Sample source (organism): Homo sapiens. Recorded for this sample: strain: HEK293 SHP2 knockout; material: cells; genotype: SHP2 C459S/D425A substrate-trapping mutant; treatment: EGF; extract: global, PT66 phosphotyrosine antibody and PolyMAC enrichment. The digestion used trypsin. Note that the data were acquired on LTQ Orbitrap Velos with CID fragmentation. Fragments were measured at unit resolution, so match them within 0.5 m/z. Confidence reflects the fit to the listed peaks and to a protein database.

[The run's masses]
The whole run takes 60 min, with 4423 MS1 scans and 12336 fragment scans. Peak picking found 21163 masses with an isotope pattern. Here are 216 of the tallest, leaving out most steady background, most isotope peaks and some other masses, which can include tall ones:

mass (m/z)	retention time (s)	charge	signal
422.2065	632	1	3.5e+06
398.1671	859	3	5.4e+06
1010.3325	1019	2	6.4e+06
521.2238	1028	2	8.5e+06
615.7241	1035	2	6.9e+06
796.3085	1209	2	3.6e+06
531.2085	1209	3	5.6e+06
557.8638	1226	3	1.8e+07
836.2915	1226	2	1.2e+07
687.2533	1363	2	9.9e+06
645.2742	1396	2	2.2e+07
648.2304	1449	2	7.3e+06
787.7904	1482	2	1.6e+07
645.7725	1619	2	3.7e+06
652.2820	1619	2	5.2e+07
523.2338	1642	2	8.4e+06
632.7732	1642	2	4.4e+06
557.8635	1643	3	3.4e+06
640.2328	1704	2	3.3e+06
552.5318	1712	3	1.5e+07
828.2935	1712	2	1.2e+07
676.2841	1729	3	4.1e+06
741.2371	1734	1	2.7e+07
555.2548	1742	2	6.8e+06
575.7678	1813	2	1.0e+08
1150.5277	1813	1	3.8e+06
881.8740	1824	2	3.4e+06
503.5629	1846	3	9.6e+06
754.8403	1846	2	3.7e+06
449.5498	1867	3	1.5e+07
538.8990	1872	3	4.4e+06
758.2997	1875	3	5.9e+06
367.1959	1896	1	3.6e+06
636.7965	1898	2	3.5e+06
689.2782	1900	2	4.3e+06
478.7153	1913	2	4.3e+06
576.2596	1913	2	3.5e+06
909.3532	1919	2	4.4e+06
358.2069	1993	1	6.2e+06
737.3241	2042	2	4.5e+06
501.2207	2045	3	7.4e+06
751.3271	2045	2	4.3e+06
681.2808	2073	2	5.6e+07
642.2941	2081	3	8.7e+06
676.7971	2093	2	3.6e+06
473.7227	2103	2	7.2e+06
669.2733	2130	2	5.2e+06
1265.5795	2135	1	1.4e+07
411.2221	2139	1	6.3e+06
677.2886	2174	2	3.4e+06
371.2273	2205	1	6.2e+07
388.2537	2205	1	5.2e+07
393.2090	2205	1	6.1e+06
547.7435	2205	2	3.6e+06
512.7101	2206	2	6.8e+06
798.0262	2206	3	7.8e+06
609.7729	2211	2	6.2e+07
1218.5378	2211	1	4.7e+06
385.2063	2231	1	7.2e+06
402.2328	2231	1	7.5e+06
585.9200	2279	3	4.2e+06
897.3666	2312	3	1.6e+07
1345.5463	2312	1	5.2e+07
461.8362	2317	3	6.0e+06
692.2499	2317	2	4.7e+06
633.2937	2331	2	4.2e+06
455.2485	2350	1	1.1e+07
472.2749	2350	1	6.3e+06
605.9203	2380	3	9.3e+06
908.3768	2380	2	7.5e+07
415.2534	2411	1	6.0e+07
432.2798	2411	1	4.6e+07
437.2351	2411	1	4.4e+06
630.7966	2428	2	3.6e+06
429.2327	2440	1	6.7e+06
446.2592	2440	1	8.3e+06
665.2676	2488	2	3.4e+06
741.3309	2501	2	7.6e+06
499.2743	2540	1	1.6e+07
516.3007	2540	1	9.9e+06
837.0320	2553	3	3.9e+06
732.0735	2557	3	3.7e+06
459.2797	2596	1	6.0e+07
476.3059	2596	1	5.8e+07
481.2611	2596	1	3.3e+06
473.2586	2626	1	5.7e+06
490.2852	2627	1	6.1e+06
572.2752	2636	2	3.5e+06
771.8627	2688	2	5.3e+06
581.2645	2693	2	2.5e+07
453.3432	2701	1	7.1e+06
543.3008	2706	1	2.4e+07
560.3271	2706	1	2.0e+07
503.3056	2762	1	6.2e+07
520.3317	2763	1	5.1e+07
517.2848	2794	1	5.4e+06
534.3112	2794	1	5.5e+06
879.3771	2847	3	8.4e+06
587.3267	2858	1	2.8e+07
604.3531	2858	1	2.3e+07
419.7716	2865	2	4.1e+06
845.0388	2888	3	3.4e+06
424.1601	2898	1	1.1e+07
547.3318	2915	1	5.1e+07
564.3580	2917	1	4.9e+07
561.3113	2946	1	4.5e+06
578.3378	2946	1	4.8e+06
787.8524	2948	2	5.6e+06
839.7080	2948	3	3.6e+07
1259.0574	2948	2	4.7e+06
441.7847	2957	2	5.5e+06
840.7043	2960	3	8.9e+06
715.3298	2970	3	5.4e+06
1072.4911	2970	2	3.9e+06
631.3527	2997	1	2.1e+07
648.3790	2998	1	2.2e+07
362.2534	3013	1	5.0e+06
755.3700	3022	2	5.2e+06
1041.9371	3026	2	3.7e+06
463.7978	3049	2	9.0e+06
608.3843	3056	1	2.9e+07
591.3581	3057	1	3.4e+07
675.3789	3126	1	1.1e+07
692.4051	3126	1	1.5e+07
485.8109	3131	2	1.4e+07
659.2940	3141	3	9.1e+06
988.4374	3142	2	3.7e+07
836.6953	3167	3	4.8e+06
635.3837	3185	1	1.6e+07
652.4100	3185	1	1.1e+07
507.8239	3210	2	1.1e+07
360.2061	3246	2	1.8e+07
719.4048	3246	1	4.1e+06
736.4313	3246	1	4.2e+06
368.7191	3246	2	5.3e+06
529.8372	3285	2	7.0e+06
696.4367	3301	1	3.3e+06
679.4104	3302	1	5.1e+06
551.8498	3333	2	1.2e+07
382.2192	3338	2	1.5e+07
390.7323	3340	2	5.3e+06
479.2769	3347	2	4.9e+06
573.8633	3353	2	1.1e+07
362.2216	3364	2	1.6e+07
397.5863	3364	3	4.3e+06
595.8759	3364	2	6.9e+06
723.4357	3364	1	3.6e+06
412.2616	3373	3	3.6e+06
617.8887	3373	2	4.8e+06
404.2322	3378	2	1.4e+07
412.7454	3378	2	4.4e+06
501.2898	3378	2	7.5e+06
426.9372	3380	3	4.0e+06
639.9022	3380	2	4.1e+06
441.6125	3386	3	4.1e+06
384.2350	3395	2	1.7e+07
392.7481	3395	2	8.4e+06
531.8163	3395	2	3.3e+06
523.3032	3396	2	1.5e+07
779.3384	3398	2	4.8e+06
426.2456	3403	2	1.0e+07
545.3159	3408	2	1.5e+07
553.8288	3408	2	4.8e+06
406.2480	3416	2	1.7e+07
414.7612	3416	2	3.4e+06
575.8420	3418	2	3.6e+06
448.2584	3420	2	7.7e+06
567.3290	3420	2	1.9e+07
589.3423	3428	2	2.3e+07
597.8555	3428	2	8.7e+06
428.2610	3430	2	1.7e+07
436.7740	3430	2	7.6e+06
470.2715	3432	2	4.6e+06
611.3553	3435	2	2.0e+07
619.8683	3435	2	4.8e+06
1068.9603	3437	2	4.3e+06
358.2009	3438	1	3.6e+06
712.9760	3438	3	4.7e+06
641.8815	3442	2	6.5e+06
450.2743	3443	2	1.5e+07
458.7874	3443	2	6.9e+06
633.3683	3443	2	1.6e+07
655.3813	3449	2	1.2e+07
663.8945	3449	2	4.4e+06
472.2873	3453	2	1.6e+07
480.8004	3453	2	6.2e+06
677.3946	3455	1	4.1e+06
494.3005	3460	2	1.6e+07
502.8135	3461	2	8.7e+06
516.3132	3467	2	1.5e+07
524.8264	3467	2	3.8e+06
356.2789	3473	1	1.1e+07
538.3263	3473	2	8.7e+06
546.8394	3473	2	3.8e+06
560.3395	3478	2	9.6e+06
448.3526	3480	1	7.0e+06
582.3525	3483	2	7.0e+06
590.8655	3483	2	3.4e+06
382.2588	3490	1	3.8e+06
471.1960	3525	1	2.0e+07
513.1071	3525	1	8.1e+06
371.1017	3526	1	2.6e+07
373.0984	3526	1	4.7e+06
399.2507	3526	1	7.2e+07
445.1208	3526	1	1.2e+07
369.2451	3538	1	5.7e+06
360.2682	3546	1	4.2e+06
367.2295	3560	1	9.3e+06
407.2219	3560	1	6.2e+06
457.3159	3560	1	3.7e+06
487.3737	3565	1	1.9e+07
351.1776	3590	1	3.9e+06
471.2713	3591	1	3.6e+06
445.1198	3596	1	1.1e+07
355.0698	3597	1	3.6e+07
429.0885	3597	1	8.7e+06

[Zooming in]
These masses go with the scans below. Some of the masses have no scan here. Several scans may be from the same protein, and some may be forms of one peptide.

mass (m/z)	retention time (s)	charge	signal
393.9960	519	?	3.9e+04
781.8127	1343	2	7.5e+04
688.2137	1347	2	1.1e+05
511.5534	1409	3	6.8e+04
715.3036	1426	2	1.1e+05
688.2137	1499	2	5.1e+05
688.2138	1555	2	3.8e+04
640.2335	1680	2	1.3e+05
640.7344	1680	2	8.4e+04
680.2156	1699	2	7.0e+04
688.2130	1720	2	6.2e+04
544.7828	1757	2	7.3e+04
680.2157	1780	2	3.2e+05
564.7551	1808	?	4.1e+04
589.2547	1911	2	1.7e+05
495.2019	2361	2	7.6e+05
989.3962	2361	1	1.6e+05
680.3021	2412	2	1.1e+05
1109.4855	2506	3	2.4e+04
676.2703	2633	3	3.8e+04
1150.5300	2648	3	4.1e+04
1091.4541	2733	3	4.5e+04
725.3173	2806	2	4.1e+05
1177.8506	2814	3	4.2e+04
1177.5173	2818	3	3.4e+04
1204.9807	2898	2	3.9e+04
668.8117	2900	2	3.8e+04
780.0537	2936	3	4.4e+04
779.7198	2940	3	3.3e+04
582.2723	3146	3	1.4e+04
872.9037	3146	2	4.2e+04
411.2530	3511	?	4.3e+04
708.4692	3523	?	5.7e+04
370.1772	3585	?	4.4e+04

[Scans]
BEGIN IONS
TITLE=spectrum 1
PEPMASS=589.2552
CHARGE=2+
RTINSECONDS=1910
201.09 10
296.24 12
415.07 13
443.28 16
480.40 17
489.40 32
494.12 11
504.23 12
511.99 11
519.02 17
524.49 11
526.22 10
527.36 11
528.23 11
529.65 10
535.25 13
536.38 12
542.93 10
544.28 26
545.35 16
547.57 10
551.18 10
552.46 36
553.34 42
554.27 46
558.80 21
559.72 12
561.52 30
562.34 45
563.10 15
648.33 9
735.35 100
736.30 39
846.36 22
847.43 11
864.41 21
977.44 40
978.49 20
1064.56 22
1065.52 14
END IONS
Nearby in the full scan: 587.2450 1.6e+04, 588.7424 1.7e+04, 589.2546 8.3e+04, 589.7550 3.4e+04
Marked peaks: y4 648.33 | y5 +S 735.35 | y6 +E 864.41 | y7 +L 977.44 | y7++ 489.40 | y8 +S 1064.56 | b2 +IS 201.09 | b4 +LE 443.28 | y6-H2O 846.36 | y7-H2O++ 480.40 | b3-H2O 296.24 | y5 iso1 736.30 | y6-H2O iso1 847.43 | y7 iso1 978.49 | y8 iso1 1065.52
Call: ISLESEY(+79.97)EK (secure, 99%)
Source protein: Cytochrome c oxidase assembly protein COX16 homolog, mitochondrial (COX16, Q9P0S2)

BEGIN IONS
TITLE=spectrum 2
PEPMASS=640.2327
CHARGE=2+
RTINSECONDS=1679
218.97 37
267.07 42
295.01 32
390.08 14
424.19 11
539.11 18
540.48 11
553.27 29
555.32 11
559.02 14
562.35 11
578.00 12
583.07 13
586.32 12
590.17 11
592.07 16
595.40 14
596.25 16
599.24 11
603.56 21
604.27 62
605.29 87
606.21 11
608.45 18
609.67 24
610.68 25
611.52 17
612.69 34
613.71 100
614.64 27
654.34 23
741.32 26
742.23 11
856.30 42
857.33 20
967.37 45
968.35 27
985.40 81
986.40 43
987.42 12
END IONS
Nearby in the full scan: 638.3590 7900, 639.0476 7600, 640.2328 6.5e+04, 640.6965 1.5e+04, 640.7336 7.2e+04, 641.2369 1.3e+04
Marked peaks: y2 +Y(+79.97)K 390.08 | y3 +Y 553.27 | y4 +T 654.34 | y5 +S 741.32 | y6 +D 856.30 | y7 +E 985.40 | y8++ +M 559.02 | b2 +YM 295.01 | b3 +E 424.19 | b4 +D 539.11 | a2 267.07 | y5 iso1 742.23 | y6 iso1 857.33 | y7 iso1 986.40
Call: YMEDSTYY(+79.97)K (favoured, 70%); else YMEDSTY(+79.97)YK (outside chance, 25%)
The peaks do not settle the modification site.
Source protein: Focal adhesion kinase 1 (PTK2, Q05397)

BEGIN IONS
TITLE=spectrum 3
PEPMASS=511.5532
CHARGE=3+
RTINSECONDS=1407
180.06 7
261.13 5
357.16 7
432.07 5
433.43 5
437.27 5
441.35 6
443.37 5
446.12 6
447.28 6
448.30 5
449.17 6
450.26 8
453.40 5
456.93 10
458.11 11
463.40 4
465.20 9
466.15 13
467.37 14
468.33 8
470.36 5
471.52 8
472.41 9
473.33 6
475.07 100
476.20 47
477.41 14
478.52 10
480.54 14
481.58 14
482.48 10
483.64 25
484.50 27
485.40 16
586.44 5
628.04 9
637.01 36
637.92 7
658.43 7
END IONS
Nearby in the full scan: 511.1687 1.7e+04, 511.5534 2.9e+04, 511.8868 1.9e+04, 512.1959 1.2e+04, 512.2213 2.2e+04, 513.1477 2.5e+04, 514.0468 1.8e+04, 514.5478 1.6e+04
Marked peaks: y11++ 586.44 | y12++ +T 637.01 | b2 +LM(+15.99) 261.13 | b12++ 658.43 | y5-H2O 465.20 | y5-NH3 466.15
Call: LM(+15.99)TGDTY(+79.97)TAHAGAK (probable, 85%)
Source protein: Tyrosine-protein kinase ABL1 (ABL1, P00519) (or a close relative)

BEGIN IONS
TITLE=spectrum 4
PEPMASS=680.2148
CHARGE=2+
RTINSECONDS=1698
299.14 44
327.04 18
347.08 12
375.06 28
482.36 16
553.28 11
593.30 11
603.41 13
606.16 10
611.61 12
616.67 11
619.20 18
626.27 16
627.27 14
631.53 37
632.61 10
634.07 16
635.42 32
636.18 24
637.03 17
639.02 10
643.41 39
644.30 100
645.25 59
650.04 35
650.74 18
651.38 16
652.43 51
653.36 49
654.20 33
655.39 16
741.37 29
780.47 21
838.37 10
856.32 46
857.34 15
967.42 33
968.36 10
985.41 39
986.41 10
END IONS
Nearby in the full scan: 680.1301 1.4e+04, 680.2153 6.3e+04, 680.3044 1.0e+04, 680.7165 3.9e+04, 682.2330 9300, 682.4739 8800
Marked peaks: y3 +Y(+79.97)YK 553.28 | y5 +ST 741.37 | y6 +D 856.32 | y7 +E 985.41 | b2 +Y(+79.97)M 375.06 | b4 +ED 619.20 | y6-H2O 838.37 | a2 347.08 | y6 iso1 857.34 | y7 iso1 986.41
Call: Y(+79.97)MEDSTY(+79.97)YK (favoured, 70%); else Y(+79.97)MEDSTYY(+79.97)K (outside chance, 25%); else Y(+79.97)MEDST(+79.97)YYK (outside chance, 5%)
The peaks do not settle the modification site.
Source protein: Focal adhesion kinase 1 (PTK2, Q05397)

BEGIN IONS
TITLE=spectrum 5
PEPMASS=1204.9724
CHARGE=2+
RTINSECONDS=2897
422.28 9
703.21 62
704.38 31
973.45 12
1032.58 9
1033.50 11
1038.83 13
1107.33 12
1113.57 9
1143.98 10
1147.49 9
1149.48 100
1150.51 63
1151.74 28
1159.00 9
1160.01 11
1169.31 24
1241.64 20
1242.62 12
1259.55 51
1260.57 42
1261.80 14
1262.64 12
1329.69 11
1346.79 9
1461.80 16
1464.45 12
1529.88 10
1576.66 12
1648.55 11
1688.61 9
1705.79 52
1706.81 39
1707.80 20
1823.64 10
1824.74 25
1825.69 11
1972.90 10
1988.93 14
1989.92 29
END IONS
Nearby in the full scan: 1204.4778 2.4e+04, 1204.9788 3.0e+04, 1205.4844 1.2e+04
Marked peaks: y6 703.21 | y10 1149.48 | y13 +SDI 1464.45 | y16 +DED 1823.64 | b12 1259.55 | b13 +S 1346.79 | b14 +D 1461.80 | b15 +D 1576.66 | b16 +E 1705.79 | b19 +PSV 1988.93 | b12-H2O 1241.64 | y6 iso1 704.38 | y10 iso1 1150.51 | b12-H2O iso1 1242.62 | b12 iso1 1260.57 | b16 iso1 1706.81
Call: SVIEGVDEDSDISDDEPSVY(+79.97)SA at M+1 (favoured, 80%); else SVIEGVDEDSDISDDEPSVYS(+79.97)A at M+1 (outside chance, 10%)
The peaks do not settle the modification site.
Source protein: Lysosomal cobalamin transport escort protein LMBD1 (LMBRD1, Q9NUN5)

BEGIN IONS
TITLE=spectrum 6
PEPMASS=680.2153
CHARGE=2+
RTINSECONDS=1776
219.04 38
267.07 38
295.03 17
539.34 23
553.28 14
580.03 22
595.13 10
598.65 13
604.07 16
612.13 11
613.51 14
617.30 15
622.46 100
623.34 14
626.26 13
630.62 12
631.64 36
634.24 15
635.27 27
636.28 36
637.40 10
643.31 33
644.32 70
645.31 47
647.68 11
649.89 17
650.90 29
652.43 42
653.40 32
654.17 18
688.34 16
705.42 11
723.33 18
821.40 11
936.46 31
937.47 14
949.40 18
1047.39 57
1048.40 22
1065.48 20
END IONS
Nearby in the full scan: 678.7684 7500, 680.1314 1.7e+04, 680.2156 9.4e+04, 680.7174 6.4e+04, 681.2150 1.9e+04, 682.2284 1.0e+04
Marked peaks: y3 +Y(+79.97)YK 553.28 | y5 +S(+79.97)T 821.40 | y6 +D 936.46 | y7 +E 1065.48 | b2 +YM 295.03 | b4 +ED 539.34 | y5-H3PO4 723.33 | b5-H2O 688.34 | a2 267.07 | precursor-H3PO4++ 631.64 | y6 iso1 937.47
Call: YMEDS(+79.97)TY(+79.97)YK (uncertain, 45%); else YMEDS(+79.97)TYY(+79.97)K (outside chance, 20%); else YMEDST(+79.97)Y(+79.97)YK (outside chance, 15%); else YMEDST(+79.97)YY(+79.97)K (outside chance, 15%)
The peaks do not settle the modification site.
Source protein: Focal adhesion kinase 1 (PTK2, Q05397)

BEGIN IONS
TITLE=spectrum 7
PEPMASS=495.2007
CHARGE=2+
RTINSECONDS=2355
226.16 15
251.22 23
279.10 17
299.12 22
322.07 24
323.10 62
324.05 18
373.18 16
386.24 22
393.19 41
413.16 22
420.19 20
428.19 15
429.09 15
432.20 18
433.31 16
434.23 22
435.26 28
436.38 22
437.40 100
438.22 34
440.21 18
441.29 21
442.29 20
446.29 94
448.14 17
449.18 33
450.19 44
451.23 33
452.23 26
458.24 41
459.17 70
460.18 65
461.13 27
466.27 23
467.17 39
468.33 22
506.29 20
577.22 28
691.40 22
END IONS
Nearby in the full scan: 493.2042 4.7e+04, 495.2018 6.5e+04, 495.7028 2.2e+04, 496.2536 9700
Marked peaks: y2 +T(+79.97)V 299.12 | y3 +N 413.16 | b2 +DY 279.10 | b3 +N 393.19 | b4 +I 506.29 | b5 +A 577.22 | b6 +N 691.40 | y4-H3PO4 386.24 | a2 251.22 | precursor-H3PO4++ 446.29
Call: DYNIANT(+79.97)V (secure, 99%)
Source protein: E3 ubiquitin-protein ligase RNF13 (RNF13, O43567)

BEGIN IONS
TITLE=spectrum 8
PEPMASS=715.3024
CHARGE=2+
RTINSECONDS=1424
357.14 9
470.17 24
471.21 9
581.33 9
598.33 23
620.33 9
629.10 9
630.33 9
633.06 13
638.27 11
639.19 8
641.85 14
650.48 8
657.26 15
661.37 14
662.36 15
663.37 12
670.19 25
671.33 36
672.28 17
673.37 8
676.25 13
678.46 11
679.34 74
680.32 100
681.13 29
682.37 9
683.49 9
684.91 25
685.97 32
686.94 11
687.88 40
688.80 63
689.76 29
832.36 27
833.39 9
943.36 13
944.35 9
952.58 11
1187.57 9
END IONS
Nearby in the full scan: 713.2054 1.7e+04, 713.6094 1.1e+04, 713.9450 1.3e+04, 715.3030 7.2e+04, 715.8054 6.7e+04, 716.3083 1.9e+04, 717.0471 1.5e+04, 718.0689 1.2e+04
Marked peaks: y6 832.36 | y9 +NIQ 1187.57 | b3 +NQN 357.14 | b4 +I 470.17 | b5 +Q 598.33 | b8 +KPE 952.58 | y7-NH3 943.36 | b5-NH3 581.33 | b4 iso1 471.21 | y6 iso1 833.39 | y7-NH3 iso1 944.35
Call: NQNIQKPEY(+79.97)SE (probable, 85%); else NQNIQKPEYS(+79.97)E (outside chance, 15%)
The peaks do not settle the modification site.
Source protein: Mitochondrial genome maintenance exonuclease 1 (MGME1, Q9BQP7)

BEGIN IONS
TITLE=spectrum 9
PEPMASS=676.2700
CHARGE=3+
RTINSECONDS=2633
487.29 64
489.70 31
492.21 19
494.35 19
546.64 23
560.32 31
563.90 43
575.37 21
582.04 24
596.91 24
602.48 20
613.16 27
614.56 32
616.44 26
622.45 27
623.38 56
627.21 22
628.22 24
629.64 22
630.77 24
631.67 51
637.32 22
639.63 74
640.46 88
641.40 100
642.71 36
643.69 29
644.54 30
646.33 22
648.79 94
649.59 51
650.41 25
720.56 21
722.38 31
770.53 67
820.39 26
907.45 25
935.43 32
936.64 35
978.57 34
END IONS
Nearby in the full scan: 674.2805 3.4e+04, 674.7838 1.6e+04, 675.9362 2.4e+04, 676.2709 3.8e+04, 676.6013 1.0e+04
Marked peaks: y6 820.39 | y7 +D 935.43 | y9++ +AL 560.32 | y13++ 770.53 | b4 487.29 | b8 907.45 | b9 +A 978.57 | b9++ 489.70 | b10++ +L 546.64 | y5-H3PO4 575.37
Call: NDQEPPPEALDFS(+79.97)DDEK at M+1 (favoured, 75%)
Source protein: H/ACA ribonucleoprotein complex non-core subunit NAF1 (NAF1, Q96HR8), if the peptide is right

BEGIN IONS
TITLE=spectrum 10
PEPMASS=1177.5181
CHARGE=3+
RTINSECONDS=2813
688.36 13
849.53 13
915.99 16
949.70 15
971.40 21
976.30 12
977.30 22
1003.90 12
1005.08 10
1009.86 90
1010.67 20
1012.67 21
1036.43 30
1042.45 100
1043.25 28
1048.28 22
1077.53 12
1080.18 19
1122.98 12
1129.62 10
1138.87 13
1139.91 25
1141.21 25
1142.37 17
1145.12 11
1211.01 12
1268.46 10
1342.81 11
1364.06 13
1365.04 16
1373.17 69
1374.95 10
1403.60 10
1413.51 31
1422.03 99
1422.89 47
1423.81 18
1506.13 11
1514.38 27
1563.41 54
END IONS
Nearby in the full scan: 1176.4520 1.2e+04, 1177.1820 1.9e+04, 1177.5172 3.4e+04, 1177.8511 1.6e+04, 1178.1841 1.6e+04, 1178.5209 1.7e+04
Marked peaks: y10 1012.67 | y16++ 849.53 | y18++ +S(+79.97)S 976.30 | y23++ 1268.46 | y26++ +PPL 1422.03 | y29++ +PGQ 1563.41 | y29+++ 1042.45 | b6 688.36 | b22-H3PO4++ 1211.01 | y29-H3PO4++ or y28++ 1514.38 | precursor-H3PO4+++ 1145.12
Call: EYIPGQPPLSQSS(+79.97)DS(+79.97)SPTRN(+0.98)SEPAGLETPEAK (outside chance, 35%); else EYIPGQPPLS(+79.97)QSSDSS(+79.97)PTRNSEPAGLETPEAK at M+1 (outside chance, 10%); else EYIPGQPPLSQS(+79.97)SDSS(+79.97)PTRNSEPAGLETPEAK at M+1 (outside chance, 5%); else EYIPGQPPLSQSS(+79.97)DSS(+79.97)PTRNSEPAGLETPEAK at M+1 (outside chance, 5%)
Source protein: Bifunctional glutamate/proline--tRNA ligase (EPRS1, P07814), if the peptide is right

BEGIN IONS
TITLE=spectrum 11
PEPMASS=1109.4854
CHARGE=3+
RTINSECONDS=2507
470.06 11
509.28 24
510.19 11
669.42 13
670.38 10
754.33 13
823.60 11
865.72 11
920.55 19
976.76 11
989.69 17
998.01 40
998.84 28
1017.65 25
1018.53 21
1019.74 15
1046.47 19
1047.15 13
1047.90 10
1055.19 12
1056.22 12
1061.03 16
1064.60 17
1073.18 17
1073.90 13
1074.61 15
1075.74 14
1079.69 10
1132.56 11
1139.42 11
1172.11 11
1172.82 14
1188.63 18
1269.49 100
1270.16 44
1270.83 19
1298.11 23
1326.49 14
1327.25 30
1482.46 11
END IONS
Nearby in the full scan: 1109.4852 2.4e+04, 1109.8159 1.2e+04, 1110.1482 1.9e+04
Marked peaks: y7 669.42 | y9 +PG 823.60 | y10 +P 920.55 | y11 +P 1017.65 | y11++ 509.28 | y12 +G 1074.61 | y14 +GG 1188.63 | y23++ 865.72 | y26++ +PPA 998.01 | y27++ +P 1046.47 | y30++ +PGP 1172.11 | y32++ +PP 1269.49 | y33++ +G 1298.11 | y34++ +G 1326.49 | b25-H2O++ 1061.03
Call: (+42.01)-SDY(+79.97)STGGPPPGPPPPAGGGGGAGGAGGGPPPGPPGAGDR (favoured, 65%); else (+42.01)-SDYS(+79.97)TGGPPPGPPPPAGGGGGAGGAGGGPPPGPPGAGDR (outside chance, 10%); else (+42.01)-S(+79.97)DYSTGGPPPGPPPPAGGGGGAGGAGGGPPPGPPGAGDR (outside chance, 10%)
The peaks do not settle the modification site.
Source protein: Far upstream element-binding protein 2 (KHSRP, Q92945)

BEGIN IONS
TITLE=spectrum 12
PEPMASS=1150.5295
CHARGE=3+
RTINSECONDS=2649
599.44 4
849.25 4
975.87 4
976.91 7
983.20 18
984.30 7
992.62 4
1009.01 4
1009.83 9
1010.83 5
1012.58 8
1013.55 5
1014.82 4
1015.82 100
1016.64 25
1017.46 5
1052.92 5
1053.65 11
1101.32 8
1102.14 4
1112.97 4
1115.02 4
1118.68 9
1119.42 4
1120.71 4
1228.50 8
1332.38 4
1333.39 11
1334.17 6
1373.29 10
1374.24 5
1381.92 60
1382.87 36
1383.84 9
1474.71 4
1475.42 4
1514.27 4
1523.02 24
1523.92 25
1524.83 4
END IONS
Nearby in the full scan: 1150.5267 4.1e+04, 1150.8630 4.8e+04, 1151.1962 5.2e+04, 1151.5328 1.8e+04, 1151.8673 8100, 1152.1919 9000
Marked peaks: y10 1012.58 | y16++ 849.25 | y18++ +SS(+79.97) 975.87 | y21++ +SSD 1120.71 | y25++ 1333.39 | y26++ +P 1381.92 | y29++ +PGQ 1523.02 | y29+++ 1015.82 | y30+++ +I 1053.65 | y28+++ or y29-H3PO4+++ 983.20 | y29-H2O+++ or y29-NH3+++ 1009.83 | y12 or y23++ 1228.50 | y10 iso1 1013.55
Call: EYIPGQPPLSQSSDSS(+79.97)PTRNSEPAGLETPEAK (uncertain, 45%); else EYIPGQPPLSQSSDSSPTRNSEPAGLET(+79.97)PEAK (outside chance, 15%); else EYIPGQPPLSQSSDS(+79.97)SPTRNSEPAGLETPEAK (outside chance, 15%); else EYIPGQPPLSQSSDSSPTRNS(+79.97)EPAGLETPEAK (outside chance, 10%)
The peaks do not settle the modification site.
Source protein: Bifunctional glutamate/proline--tRNA ligase (EPRS1, P07814)

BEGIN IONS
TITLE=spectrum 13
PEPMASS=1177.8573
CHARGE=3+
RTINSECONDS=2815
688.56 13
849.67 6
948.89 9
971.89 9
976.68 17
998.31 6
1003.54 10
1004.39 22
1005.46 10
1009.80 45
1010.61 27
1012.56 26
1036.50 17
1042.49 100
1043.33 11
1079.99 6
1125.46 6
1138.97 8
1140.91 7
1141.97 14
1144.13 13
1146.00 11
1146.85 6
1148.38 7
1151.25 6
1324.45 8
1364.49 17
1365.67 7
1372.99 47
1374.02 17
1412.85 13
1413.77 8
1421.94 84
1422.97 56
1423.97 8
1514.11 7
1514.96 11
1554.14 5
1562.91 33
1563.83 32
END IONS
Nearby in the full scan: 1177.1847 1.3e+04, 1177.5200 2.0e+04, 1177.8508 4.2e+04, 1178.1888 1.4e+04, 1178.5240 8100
Marked peaks: y10 1012.56 | y11 +E 1141.97 | y26++ 1421.94 | y29++ +PGQ 1562.91 | y29+++ 1042.49 | b6 688.56 | y25-H3PO4++ 1324.45 | y25-H2O++ 1364.49 | y26-H2O++ 1412.85 | y29-H3PO4++ 1514.11 | y29-H3PO4+++ or y28+++ 1009.80
Call: EYIPGQPPLS(+79.97)QSSDSS(+79.97)PTRNSEPAGLETPEAK at M+2 (outside chance, 10%); else EYIPGQPPLSQSSDSS(+79.97)PTRNS(+79.97)EPAGLETPEAK at M+2 (outside chance, 10%); else EYIPGQPPLSQSSDS(+79.97)S(+79.97)PTRNSEPAGLETPEAK at M+2 (outside chance, 10%); else EYIPGQPPLSQSS(+79.97)DSS(+79.97)PTRNSEPAGLETPEAK at M+2 (outside chance, 10%)
The peaks do not settle the modification site.
Source protein: Bifunctional glutamate/proline--tRNA ligase (EPRS1, P07814), if the peptide is right

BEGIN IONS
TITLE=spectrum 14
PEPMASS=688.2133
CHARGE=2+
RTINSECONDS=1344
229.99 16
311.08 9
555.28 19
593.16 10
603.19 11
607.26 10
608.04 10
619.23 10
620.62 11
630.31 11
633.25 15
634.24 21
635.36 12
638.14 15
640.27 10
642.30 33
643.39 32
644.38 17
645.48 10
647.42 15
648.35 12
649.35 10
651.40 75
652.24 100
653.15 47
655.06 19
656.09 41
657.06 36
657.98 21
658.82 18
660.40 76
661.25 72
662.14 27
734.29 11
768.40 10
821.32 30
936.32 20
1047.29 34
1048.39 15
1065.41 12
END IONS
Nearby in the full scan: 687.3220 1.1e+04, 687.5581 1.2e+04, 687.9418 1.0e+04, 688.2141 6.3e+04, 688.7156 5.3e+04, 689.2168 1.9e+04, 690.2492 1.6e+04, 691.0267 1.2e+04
Marked peaks: y3 +Y(+79.97)Y(+79.97)K 633.25 | y4 +T 734.29 | y5 +S 821.32 | y6 +D 936.32 | y7 +E 1065.41 | b2 +YM(+15.99) 311.08 | b4 +ED 555.28 | b5 +S 642.30
Call: YM(+15.99)EDSTY(+79.97)Y(+79.97)K (probable, 95%)
Source protein: Focal adhesion kinase 1 (PTK2, Q05397)

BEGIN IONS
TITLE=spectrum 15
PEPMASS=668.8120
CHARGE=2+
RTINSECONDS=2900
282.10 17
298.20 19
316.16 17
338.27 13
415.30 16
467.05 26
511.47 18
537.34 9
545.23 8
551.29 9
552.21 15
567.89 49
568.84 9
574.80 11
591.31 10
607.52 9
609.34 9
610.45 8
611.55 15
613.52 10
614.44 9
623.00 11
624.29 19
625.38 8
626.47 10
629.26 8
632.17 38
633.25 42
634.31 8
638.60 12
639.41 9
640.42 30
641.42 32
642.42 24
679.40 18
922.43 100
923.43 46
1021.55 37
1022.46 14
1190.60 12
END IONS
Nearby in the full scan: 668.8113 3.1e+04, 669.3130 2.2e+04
Marked peaks: y4 551.29 | y5 +Q 679.40 | y6 +Y(+79.97) 922.43 | y7 +V 1021.55 | y7++ 511.47 | y8++ +L 567.89 | y9++ +S 611.55 | b3 +DSL 316.16 | b4 +V 415.30 | b9 1190.60 | b3-H2O 298.20 | y6 iso1 923.43 | y7 iso1 1022.46
Call: DSLVY(+79.97)QYLQK (secure, 99%)
Source protein: NHL repeat-containing protein 2 (NHLRC2, Q8NBF2)

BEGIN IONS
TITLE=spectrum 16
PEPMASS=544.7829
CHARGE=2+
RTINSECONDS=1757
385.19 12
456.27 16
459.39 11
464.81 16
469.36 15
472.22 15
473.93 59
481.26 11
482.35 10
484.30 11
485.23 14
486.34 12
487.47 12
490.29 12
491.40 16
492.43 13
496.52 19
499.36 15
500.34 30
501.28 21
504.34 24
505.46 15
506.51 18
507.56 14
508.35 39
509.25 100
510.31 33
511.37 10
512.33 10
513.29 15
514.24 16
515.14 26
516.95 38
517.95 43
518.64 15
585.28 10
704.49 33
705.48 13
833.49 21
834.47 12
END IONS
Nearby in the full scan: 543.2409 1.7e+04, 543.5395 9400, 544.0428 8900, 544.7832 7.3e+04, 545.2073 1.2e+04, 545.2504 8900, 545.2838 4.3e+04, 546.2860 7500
Marked peaks: y4 504.34 | y6 +SL 704.49 | y7 +E 833.49 | y9++ +SP 509.25 | b4 385.19 | b5 +S 472.22 | b6 +L 585.28 | y6 iso1 705.48 | y7 iso1 834.47
Call: ASPESLDLTR (probable, 95%)
Source protein: Prospero homeobox protein 1 (PROX1, Q92786)

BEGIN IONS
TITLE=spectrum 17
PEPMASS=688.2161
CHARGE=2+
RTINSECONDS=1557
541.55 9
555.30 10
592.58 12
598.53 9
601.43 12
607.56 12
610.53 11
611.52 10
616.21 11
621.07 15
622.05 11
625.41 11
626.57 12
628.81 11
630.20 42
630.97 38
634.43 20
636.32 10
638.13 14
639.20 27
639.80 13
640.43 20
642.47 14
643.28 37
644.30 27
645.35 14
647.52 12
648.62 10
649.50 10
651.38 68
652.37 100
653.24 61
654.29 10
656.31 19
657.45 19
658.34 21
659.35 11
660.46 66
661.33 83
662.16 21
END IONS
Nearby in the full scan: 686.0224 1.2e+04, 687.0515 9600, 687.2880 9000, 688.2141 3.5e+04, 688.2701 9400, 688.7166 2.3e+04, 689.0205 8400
Marked peaks: b4 555.30
Call: YM(+15.99)EDS(+79.97)TY(+79.97)YK (outside chance, 30%); else YM(+15.99)EDST(+79.97)Y(+79.97)YK (outside chance, 15%); else YM(+15.99)EDS(+79.97)TYY(+79.97)K (outside chance, 10%); else YM(+15.99)EDS(+79.97)T(+79.97)YYK (outside chance, 10%)
The peaks do not settle the modification site.
Source protein: Focal adhesion kinase 1 (PTK2, Q05397), if the peptide is right

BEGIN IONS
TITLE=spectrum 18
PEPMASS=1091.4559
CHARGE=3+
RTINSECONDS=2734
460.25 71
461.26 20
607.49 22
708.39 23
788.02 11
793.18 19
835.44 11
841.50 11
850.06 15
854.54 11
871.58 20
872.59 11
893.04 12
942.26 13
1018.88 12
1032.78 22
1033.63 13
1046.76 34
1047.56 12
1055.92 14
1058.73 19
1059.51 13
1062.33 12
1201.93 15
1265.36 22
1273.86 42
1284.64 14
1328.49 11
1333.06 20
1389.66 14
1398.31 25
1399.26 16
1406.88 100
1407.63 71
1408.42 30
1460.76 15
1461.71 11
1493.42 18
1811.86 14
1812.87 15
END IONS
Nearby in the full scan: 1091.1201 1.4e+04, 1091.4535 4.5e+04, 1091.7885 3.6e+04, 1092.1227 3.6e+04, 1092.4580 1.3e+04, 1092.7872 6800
Marked peaks: y4 460.25 | y5 +M(+15.99) 607.49 | y6 +T 708.39 | y7 +Y 871.58 | y12 1460.76 | b15++ 850.06 | b16 +I 1811.86 | b23++ 1333.06 | b24++ +M(+15.99) 1406.88 | y7-NH3 854.54 | b22-H2O++ 1273.86 | y4 iso1 461.26 | y7 iso1 872.59 | y12 iso1 1461.71 | b16 iso1 1812.87
Call: THAVSVSETDDY(+79.97)AEIIDEEDTYTM(+15.99)PSTR at M+1 (uncertain, 60%); else THAVS(+79.97)VSETDDYAEIIDEEDTYTM(+15.99)PSTR at M+1 (outside chance, 10%); else THAVSVS(+79.97)ETDDYAEIIDEEDTYTM(+15.99)PSTR at M+1 (outside chance, 10%); else T(+79.97)HAVSVSETDDYAEIIDEEDTYTM(+15.99)PSTR at M+1 (outside chance, 5%)
The peaks do not settle the modification site.
Source protein: Focal adhesion kinase 1 (PTK2, Q05397)

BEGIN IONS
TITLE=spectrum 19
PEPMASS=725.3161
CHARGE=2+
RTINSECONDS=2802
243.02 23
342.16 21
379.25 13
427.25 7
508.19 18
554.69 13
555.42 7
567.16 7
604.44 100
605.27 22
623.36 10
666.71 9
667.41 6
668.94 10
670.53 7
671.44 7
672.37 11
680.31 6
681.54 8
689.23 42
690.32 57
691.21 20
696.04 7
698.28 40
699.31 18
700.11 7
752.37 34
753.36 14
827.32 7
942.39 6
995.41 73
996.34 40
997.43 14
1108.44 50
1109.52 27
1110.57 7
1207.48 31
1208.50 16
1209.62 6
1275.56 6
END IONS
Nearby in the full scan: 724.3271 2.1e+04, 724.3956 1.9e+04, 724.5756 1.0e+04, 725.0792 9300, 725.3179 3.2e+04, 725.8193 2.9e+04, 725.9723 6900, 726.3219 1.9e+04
Marked peaks: y3 +GFR 379.25 | y4 +E 508.19 | y5 +D 623.36 | y6 +E 752.37 | y7 +Y(+79.97) 995.41 | y8 +L 1108.44 | y8++ 554.69 | y9 +V 1207.48 | y9++ 604.44 | y10++ +E 668.94 | b2 +IE 243.02 | b3 +V 342.16 | b5 +LY(+79.97) 698.28 | b6 +E 827.32 | b7 +D 942.39 | b10 +EGF 1275.56 | b5-H2O 680.31 | a4 427.25 | b5 iso1 699.31 | y6 iso1 753.36 | y7 iso1 996.34 | y8 iso1 1109.52 | y9 iso1 1208.50
Call: IEVLY(+79.97)EDEGFR (secure, 99%)
Source protein: 26S proteasome non-ATPase regulatory subunit 1 (PSMD1, Q99460)

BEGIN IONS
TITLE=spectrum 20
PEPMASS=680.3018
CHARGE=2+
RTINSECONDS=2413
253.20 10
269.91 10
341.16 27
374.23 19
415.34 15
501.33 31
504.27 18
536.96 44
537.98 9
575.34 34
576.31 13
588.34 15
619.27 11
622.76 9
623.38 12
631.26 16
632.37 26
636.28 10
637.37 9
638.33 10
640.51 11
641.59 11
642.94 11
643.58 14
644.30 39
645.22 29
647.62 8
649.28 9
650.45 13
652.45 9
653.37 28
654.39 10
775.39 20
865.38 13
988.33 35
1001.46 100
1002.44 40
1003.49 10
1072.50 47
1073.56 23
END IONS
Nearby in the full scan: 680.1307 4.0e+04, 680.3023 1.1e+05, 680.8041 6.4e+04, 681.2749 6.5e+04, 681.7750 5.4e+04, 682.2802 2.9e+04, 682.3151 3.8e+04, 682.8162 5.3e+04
Marked peaks: y3 +Y(+79.97)NK 504.27 | y4 +A 575.34 | y6 +SL 775.39 | y8 +PE 1001.46 | y8++ 501.33 | y9 +A 1072.50 | y9++ 536.96 | b3-H2O 341.16 | y4 iso1 576.31 | y8 iso1 1002.44 | y9 iso1 1073.56
Call: WTAPESLAY(+79.97)NK (secure, 98%)
Source protein: Tyrosine-protein kinase ABL1 (ABL1, P00519)

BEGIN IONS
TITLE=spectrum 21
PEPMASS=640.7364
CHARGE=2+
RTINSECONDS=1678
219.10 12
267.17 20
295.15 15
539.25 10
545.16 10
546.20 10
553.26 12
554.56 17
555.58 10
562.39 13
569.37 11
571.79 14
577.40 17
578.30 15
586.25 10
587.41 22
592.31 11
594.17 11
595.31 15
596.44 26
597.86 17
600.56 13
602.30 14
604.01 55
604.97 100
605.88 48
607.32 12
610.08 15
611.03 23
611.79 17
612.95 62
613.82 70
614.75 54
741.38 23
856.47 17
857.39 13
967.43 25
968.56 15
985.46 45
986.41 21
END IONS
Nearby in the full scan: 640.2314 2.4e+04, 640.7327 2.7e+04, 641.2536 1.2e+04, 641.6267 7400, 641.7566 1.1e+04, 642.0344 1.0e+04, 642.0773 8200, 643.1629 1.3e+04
Marked peaks: y3 +Y(+79.97)YK 553.26 | y5 +ST 741.38 | y6 +D 856.47 | y7 +E 985.46 | b2 +YM 295.15 | b4 +ED 539.25 | y7-H2O 967.43 | a2 267.17 | y7-H2O iso1 968.56 | y7 iso1 986.41
Call: YMEDSTY(+79.97)YK at M+1 (uncertain, 45%); else YMEDSTYY(+79.97)K at M+1 (outside chance, 25%)
The peaks do not settle the modification site.
Source protein: Focal adhesion kinase 1 (PTK2, Q05397), if the peptide is right

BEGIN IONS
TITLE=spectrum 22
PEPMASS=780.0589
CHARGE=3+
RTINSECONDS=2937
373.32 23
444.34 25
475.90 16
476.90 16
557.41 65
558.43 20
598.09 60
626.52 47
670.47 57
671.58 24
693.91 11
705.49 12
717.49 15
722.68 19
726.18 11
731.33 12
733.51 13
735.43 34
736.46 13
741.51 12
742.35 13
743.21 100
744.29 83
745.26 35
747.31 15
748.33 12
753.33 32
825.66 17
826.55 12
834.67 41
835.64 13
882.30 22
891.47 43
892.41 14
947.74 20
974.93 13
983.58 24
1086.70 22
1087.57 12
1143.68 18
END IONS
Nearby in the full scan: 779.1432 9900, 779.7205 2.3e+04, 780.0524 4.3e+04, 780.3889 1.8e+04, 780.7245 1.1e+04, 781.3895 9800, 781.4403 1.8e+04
Marked peaks: y3 +PTR 373.32 | y4 +A 444.34 | y5 +L 557.41 | y6 +I 670.47 | y10++ 598.09 | y11++ +G 626.52 | b9 1086.70 | b10 +G 1143.68 | b14++ 834.67 | b16++ +IL 947.74 | b12-H2O++ 733.51 | b12++ or y19+++ 742.35 | y5 iso1 558.43 | y6 iso1 671.58 | b9 iso1 1087.57
Call: IDRIEESDQGPY(+79.97)AIILAPTR at M+1 (uncertain, 50%); else IDRIEESDQ(+0.98)GPY(+79.97)AIILAPTR (uncertain, 40%)
Deamidation and a 13C precursor both add about 1 Da.
Source protein: Probable ATP-dependent RNA helicase DDX23 (DDX23, Q9BUQ8)

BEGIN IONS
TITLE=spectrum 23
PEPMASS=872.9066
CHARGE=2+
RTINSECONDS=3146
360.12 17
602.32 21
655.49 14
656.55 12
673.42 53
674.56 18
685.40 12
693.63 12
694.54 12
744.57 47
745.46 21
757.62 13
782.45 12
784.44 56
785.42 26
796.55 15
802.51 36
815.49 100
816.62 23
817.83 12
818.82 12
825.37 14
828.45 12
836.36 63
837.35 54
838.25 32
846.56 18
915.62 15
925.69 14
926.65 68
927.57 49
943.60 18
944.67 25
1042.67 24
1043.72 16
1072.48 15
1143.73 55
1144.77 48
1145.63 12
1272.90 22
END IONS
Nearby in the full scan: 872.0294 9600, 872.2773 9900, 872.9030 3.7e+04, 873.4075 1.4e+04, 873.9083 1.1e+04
Marked peaks: y5 673.42 | y6 +A 744.57 | y7 +A 815.49 | y8 +Q 943.60 | y9 +V 1042.67 | y10 +T 1143.73 | y12++ +LE 693.63 | b3 +DED 360.12 | b5 +LE 602.32 | b7 +TV 802.51 | b10 +QAA 1072.48 | y5-H2O 655.49 | b6-H2O 685.40 | b7-H2O 784.44 | y5 iso1 674.56 | y6 iso1 745.46 | b7-H2O iso1 785.42 | y7 iso1 816.62 | y9 iso1 1043.72 | y10 iso1 1144.77
Call: DEDLETVQAAY(+79.97)LGLK (secure, 99%)
Source protein: Sushi domain-containing protein 3 (SUSD3, Q96L08)

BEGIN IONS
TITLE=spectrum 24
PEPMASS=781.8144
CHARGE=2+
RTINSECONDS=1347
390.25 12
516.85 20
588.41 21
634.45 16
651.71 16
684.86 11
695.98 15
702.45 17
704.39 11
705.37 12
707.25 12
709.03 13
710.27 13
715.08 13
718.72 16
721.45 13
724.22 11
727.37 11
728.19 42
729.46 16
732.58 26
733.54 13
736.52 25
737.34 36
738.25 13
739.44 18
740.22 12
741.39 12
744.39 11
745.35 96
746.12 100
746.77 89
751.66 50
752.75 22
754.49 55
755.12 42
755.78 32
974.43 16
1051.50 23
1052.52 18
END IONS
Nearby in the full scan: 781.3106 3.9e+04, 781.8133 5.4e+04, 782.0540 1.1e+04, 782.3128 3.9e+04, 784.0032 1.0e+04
Marked peaks: y3 +QDK 390.25
Call: ETETSNSES(+79.97)KQDK (outside chance, 15%); else ETETS(+79.97)NSESKQDK (outside chance, 15%); else ETETSNS(+79.97)ESKQDK (outside chance, 5%); else MQNHGYENPTY(+79.97)K at M+1 (outside chance, 5%)
Source protein: Zinc finger protein 280D (ZNF280D, Q6N043), if the peptide is right

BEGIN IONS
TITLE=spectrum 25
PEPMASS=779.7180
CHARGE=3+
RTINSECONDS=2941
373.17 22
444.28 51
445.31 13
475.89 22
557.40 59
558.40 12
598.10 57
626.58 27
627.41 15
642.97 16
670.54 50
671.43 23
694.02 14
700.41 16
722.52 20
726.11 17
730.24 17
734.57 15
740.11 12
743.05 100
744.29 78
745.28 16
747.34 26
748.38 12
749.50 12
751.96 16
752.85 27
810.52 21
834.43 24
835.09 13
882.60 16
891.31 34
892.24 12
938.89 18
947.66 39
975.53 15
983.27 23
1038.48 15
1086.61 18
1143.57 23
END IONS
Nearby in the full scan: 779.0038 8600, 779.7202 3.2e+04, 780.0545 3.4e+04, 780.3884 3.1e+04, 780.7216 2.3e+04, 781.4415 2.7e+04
Marked peaks: y3 +PTR 373.17 | y4 +A 444.28 | y5 +L 557.40 | y6 +I 670.54 | y10++ 598.10 | y11++ +G 626.58 | b9 1086.61 | b10 +G 1143.57 | b14++ 834.43 | b15++ +I 891.31 | b16++ +L 947.66 | b17++ +A 983.27 | y4 iso1 445.31 | y5 iso1 558.40 | y6 iso1 671.43
Call: IDRIEESDQGPY(+79.97)AIILAPTR (probable, 90%)
Source protein: Probable ATP-dependent RNA helicase DDX23 (DDX23, Q9BUQ8)

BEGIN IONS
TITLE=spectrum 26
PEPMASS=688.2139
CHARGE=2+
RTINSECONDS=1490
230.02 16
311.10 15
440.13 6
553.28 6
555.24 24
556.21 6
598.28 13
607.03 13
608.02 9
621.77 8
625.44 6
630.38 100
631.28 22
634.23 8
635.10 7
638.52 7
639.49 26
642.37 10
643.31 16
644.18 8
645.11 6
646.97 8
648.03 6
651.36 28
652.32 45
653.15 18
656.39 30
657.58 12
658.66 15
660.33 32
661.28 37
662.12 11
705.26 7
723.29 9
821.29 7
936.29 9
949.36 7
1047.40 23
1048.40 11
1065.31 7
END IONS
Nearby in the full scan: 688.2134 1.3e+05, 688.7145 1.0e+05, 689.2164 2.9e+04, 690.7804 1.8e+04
Marked peaks: y3 +Y(+79.97)YK 553.28 | y5 +S(+79.97)T 821.29 | y6 +D 936.29 | y7 +E 1065.31 | y8++ +M(+15.99) 607.03 | b2 +YM(+15.99) 311.10 | b3 +E 440.13 | b4 +D 555.24 | y5-H3PO4 723.29 | y7-H2O 1047.40 | precursor-H3PO4++ 639.49 | b4 iso1 556.21 | y7-H2O iso1 1048.40
Call: YM(+15.99)EDS(+79.97)TY(+79.97)YK (outside chance, 30%); else YM(+15.99)EDST(+79.97)Y(+79.97)YK (outside chance, 25%); else YM(+15.99)EDST(+79.97)YY(+79.97)K (outside chance, 20%); else YM(+15.99)EDS(+79.97)TYY(+79.97)K (outside chance, 15%)
The peaks do not settle the modification site.
Source protein: Focal adhesion kinase 1 (PTK2, Q05397)

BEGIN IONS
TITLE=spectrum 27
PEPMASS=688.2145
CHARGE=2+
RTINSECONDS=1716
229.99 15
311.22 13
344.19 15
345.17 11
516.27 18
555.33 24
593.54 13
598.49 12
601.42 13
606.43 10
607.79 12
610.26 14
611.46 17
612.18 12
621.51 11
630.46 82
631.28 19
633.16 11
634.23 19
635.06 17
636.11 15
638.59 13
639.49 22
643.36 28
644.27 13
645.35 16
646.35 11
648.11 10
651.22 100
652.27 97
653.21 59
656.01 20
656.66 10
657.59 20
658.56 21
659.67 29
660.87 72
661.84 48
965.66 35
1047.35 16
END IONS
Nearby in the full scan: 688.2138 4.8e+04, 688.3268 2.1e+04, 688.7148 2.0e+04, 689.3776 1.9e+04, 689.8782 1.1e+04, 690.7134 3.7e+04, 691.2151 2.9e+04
Marked peaks: y3 +Y(+79.97)Y(+79.97)K 633.16 | b2 +YM(+15.99) 311.22 | b4 +ED 555.33 | y7-H2O 1047.35
Call: YM(+15.99)EDSTY(+79.97)Y(+79.97)K (uncertain, 45%); else YM(+15.99)EDS(+79.97)TY(+79.97)YK (outside chance, 15%); else YM(+15.99)EDST(+79.97)Y(+79.97)YK (outside chance, 10%); else YM(+15.99)EDS(+79.97)T(+79.97)YYK (outside chance, 10%)
The peaks do not settle the modification site.
Source protein: Focal adhesion kinase 1 (PTK2, Q05397), if the peptide is right

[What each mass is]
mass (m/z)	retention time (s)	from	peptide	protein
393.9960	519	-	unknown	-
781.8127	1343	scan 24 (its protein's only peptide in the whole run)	ETETSNSES(+79.97)KQDK (only a guess)	ZNF280D, if the peptide is right (rests on one peptide)
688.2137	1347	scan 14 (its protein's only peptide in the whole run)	YM(+15.99)EDSTY(+79.97)Y(+79.97)K	PTK2 (rests on one peptide)
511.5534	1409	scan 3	LM(+15.99)TGDTY(+79.97)TAHAGAK	ABL1 (or a close relative)
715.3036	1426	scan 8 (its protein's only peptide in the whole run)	NQNIQKPEY(+79.97)SE (site uncertain)	MGME1 (rests on one peptide)
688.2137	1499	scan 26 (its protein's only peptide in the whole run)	YM(+15.99)EDS(+79.97)TY(+79.97)YK (site uncertain)	PTK2 (rests on one peptide)
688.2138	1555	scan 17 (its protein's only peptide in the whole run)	YM(+15.99)EDS(+79.97)TY(+79.97)YK (only a guess)	PTK2, if the peptide is right (rests on one peptide)
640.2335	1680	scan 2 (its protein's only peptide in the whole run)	YMEDSTYY(+79.97)K (site uncertain)	PTK2 (rests on one peptide)
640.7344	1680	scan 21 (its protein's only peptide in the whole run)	YMEDSTY(+79.97)YK at M+1 (only a guess)	PTK2, if the peptide is right (rests on one peptide)
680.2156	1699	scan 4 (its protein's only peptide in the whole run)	Y(+79.97)MEDSTY(+79.97)YK (site uncertain)	PTK2 (rests on one peptide)
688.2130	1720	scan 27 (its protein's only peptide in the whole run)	YM(+15.99)EDSTY(+79.97)Y(+79.97)K (only a guess)	PTK2, if the peptide is right (rests on one peptide)
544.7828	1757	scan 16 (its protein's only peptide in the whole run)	ASPESLDLTR	PROX1 (rests on one peptide)
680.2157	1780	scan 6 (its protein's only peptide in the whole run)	YMEDS(+79.97)TY(+79.97)YK (site uncertain)	PTK2 (rests on one peptide)
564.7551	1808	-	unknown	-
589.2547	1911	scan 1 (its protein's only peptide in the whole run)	ISLESEY(+79.97)EK	COX16 (rests on one peptide)
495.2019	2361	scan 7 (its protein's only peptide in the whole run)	DYNIANT(+79.97)V	RNF13 (rests on one peptide)
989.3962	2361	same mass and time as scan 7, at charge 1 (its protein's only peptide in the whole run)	DYNIANT(+79.97)V	RNF13 (rests on one peptide)
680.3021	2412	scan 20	WTAPESLAY(+79.97)NK	ABL1
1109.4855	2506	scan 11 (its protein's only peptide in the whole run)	(+42.01)-SDY(+79.97)STGGPPPGPPPPAGGGGGAGGAGGGPPPGPPGAGDR (site uncertain)	KHSRP (rests on one peptide)
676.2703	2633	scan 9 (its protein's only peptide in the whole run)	NDQEPPPEALDFS(+79.97)DDEK at M+1 (uncertain)	NAF1, if the peptide is right (rests on one peptide)
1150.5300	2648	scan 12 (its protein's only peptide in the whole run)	EYIPGQPPLSQSSDSS(+79.97)PTRNSEPAGLETPEAK (site uncertain)	EPRS1 (rests on one peptide)
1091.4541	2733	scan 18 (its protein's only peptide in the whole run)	THAVSVSETDDY(+79.97)AEIIDEEDTYTM(+15.99)PSTR at M+1 (site uncertain)	PTK2 (rests on one peptide)
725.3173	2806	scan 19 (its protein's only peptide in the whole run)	IEVLY(+79.97)EDEGFR	PSMD1 (rests on one peptide)
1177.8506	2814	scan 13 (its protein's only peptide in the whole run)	EYIPGQPPLS(+79.97)QSSDSS(+79.97)PTRNSEPAGLETPEAK at M+2 (only a guess)	EPRS1, if the peptide is right (rests on one peptide)
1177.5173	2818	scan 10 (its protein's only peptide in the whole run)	EYIPGQPPLSQSS(+79.97)DS(+79.97)SPTRN(+0.98)SEPAGLETPEAK (only a guess)	EPRS1, if the peptide is right (rests on one peptide)
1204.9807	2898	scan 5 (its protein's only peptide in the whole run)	SVIEGVDEDSDISDDEPSVY(+79.97)SA at M+1 (site uncertain)	LMBRD1 (rests on one peptide)
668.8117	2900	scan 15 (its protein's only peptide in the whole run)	DSLVY(+79.97)QYLQK	NHLRC2 (rests on one peptide)
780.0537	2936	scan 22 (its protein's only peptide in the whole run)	IDRIEESDQGPY(+79.97)AIILAPTR at M+1 (uncertain)	DDX23 (rests on one peptide)
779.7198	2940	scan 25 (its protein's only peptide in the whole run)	IDRIEESDQGPY(+79.97)AIILAPTR	DDX23 (rests on one peptide)
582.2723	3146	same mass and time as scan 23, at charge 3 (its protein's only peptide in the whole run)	DEDLETVQAAY(+79.97)LGLK	SUSD3 (rests on one peptide)
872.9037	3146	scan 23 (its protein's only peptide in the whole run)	DEDLETVQAAY(+79.97)LGLK	SUSD3 (rests on one peptide)
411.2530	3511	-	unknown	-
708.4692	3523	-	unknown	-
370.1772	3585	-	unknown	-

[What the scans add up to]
- Scans 2, 4, 6, 14, 18 and 26: 2 peptides of Focal adhesion kinase 1 (PTK2, Q05397). These scans cover residues 386-413 and 570-578 of its 1052 residues. Scans 17, 21 and 27 may belong here too.
- Scans 3 and 20: 2 peptides of Tyrosine-protein kinase ABL1 (ABL1, P00519). These scans cover residues 387-400 and 405-415 of its 1130 residues. 1 of the peptides could also come from a close relative.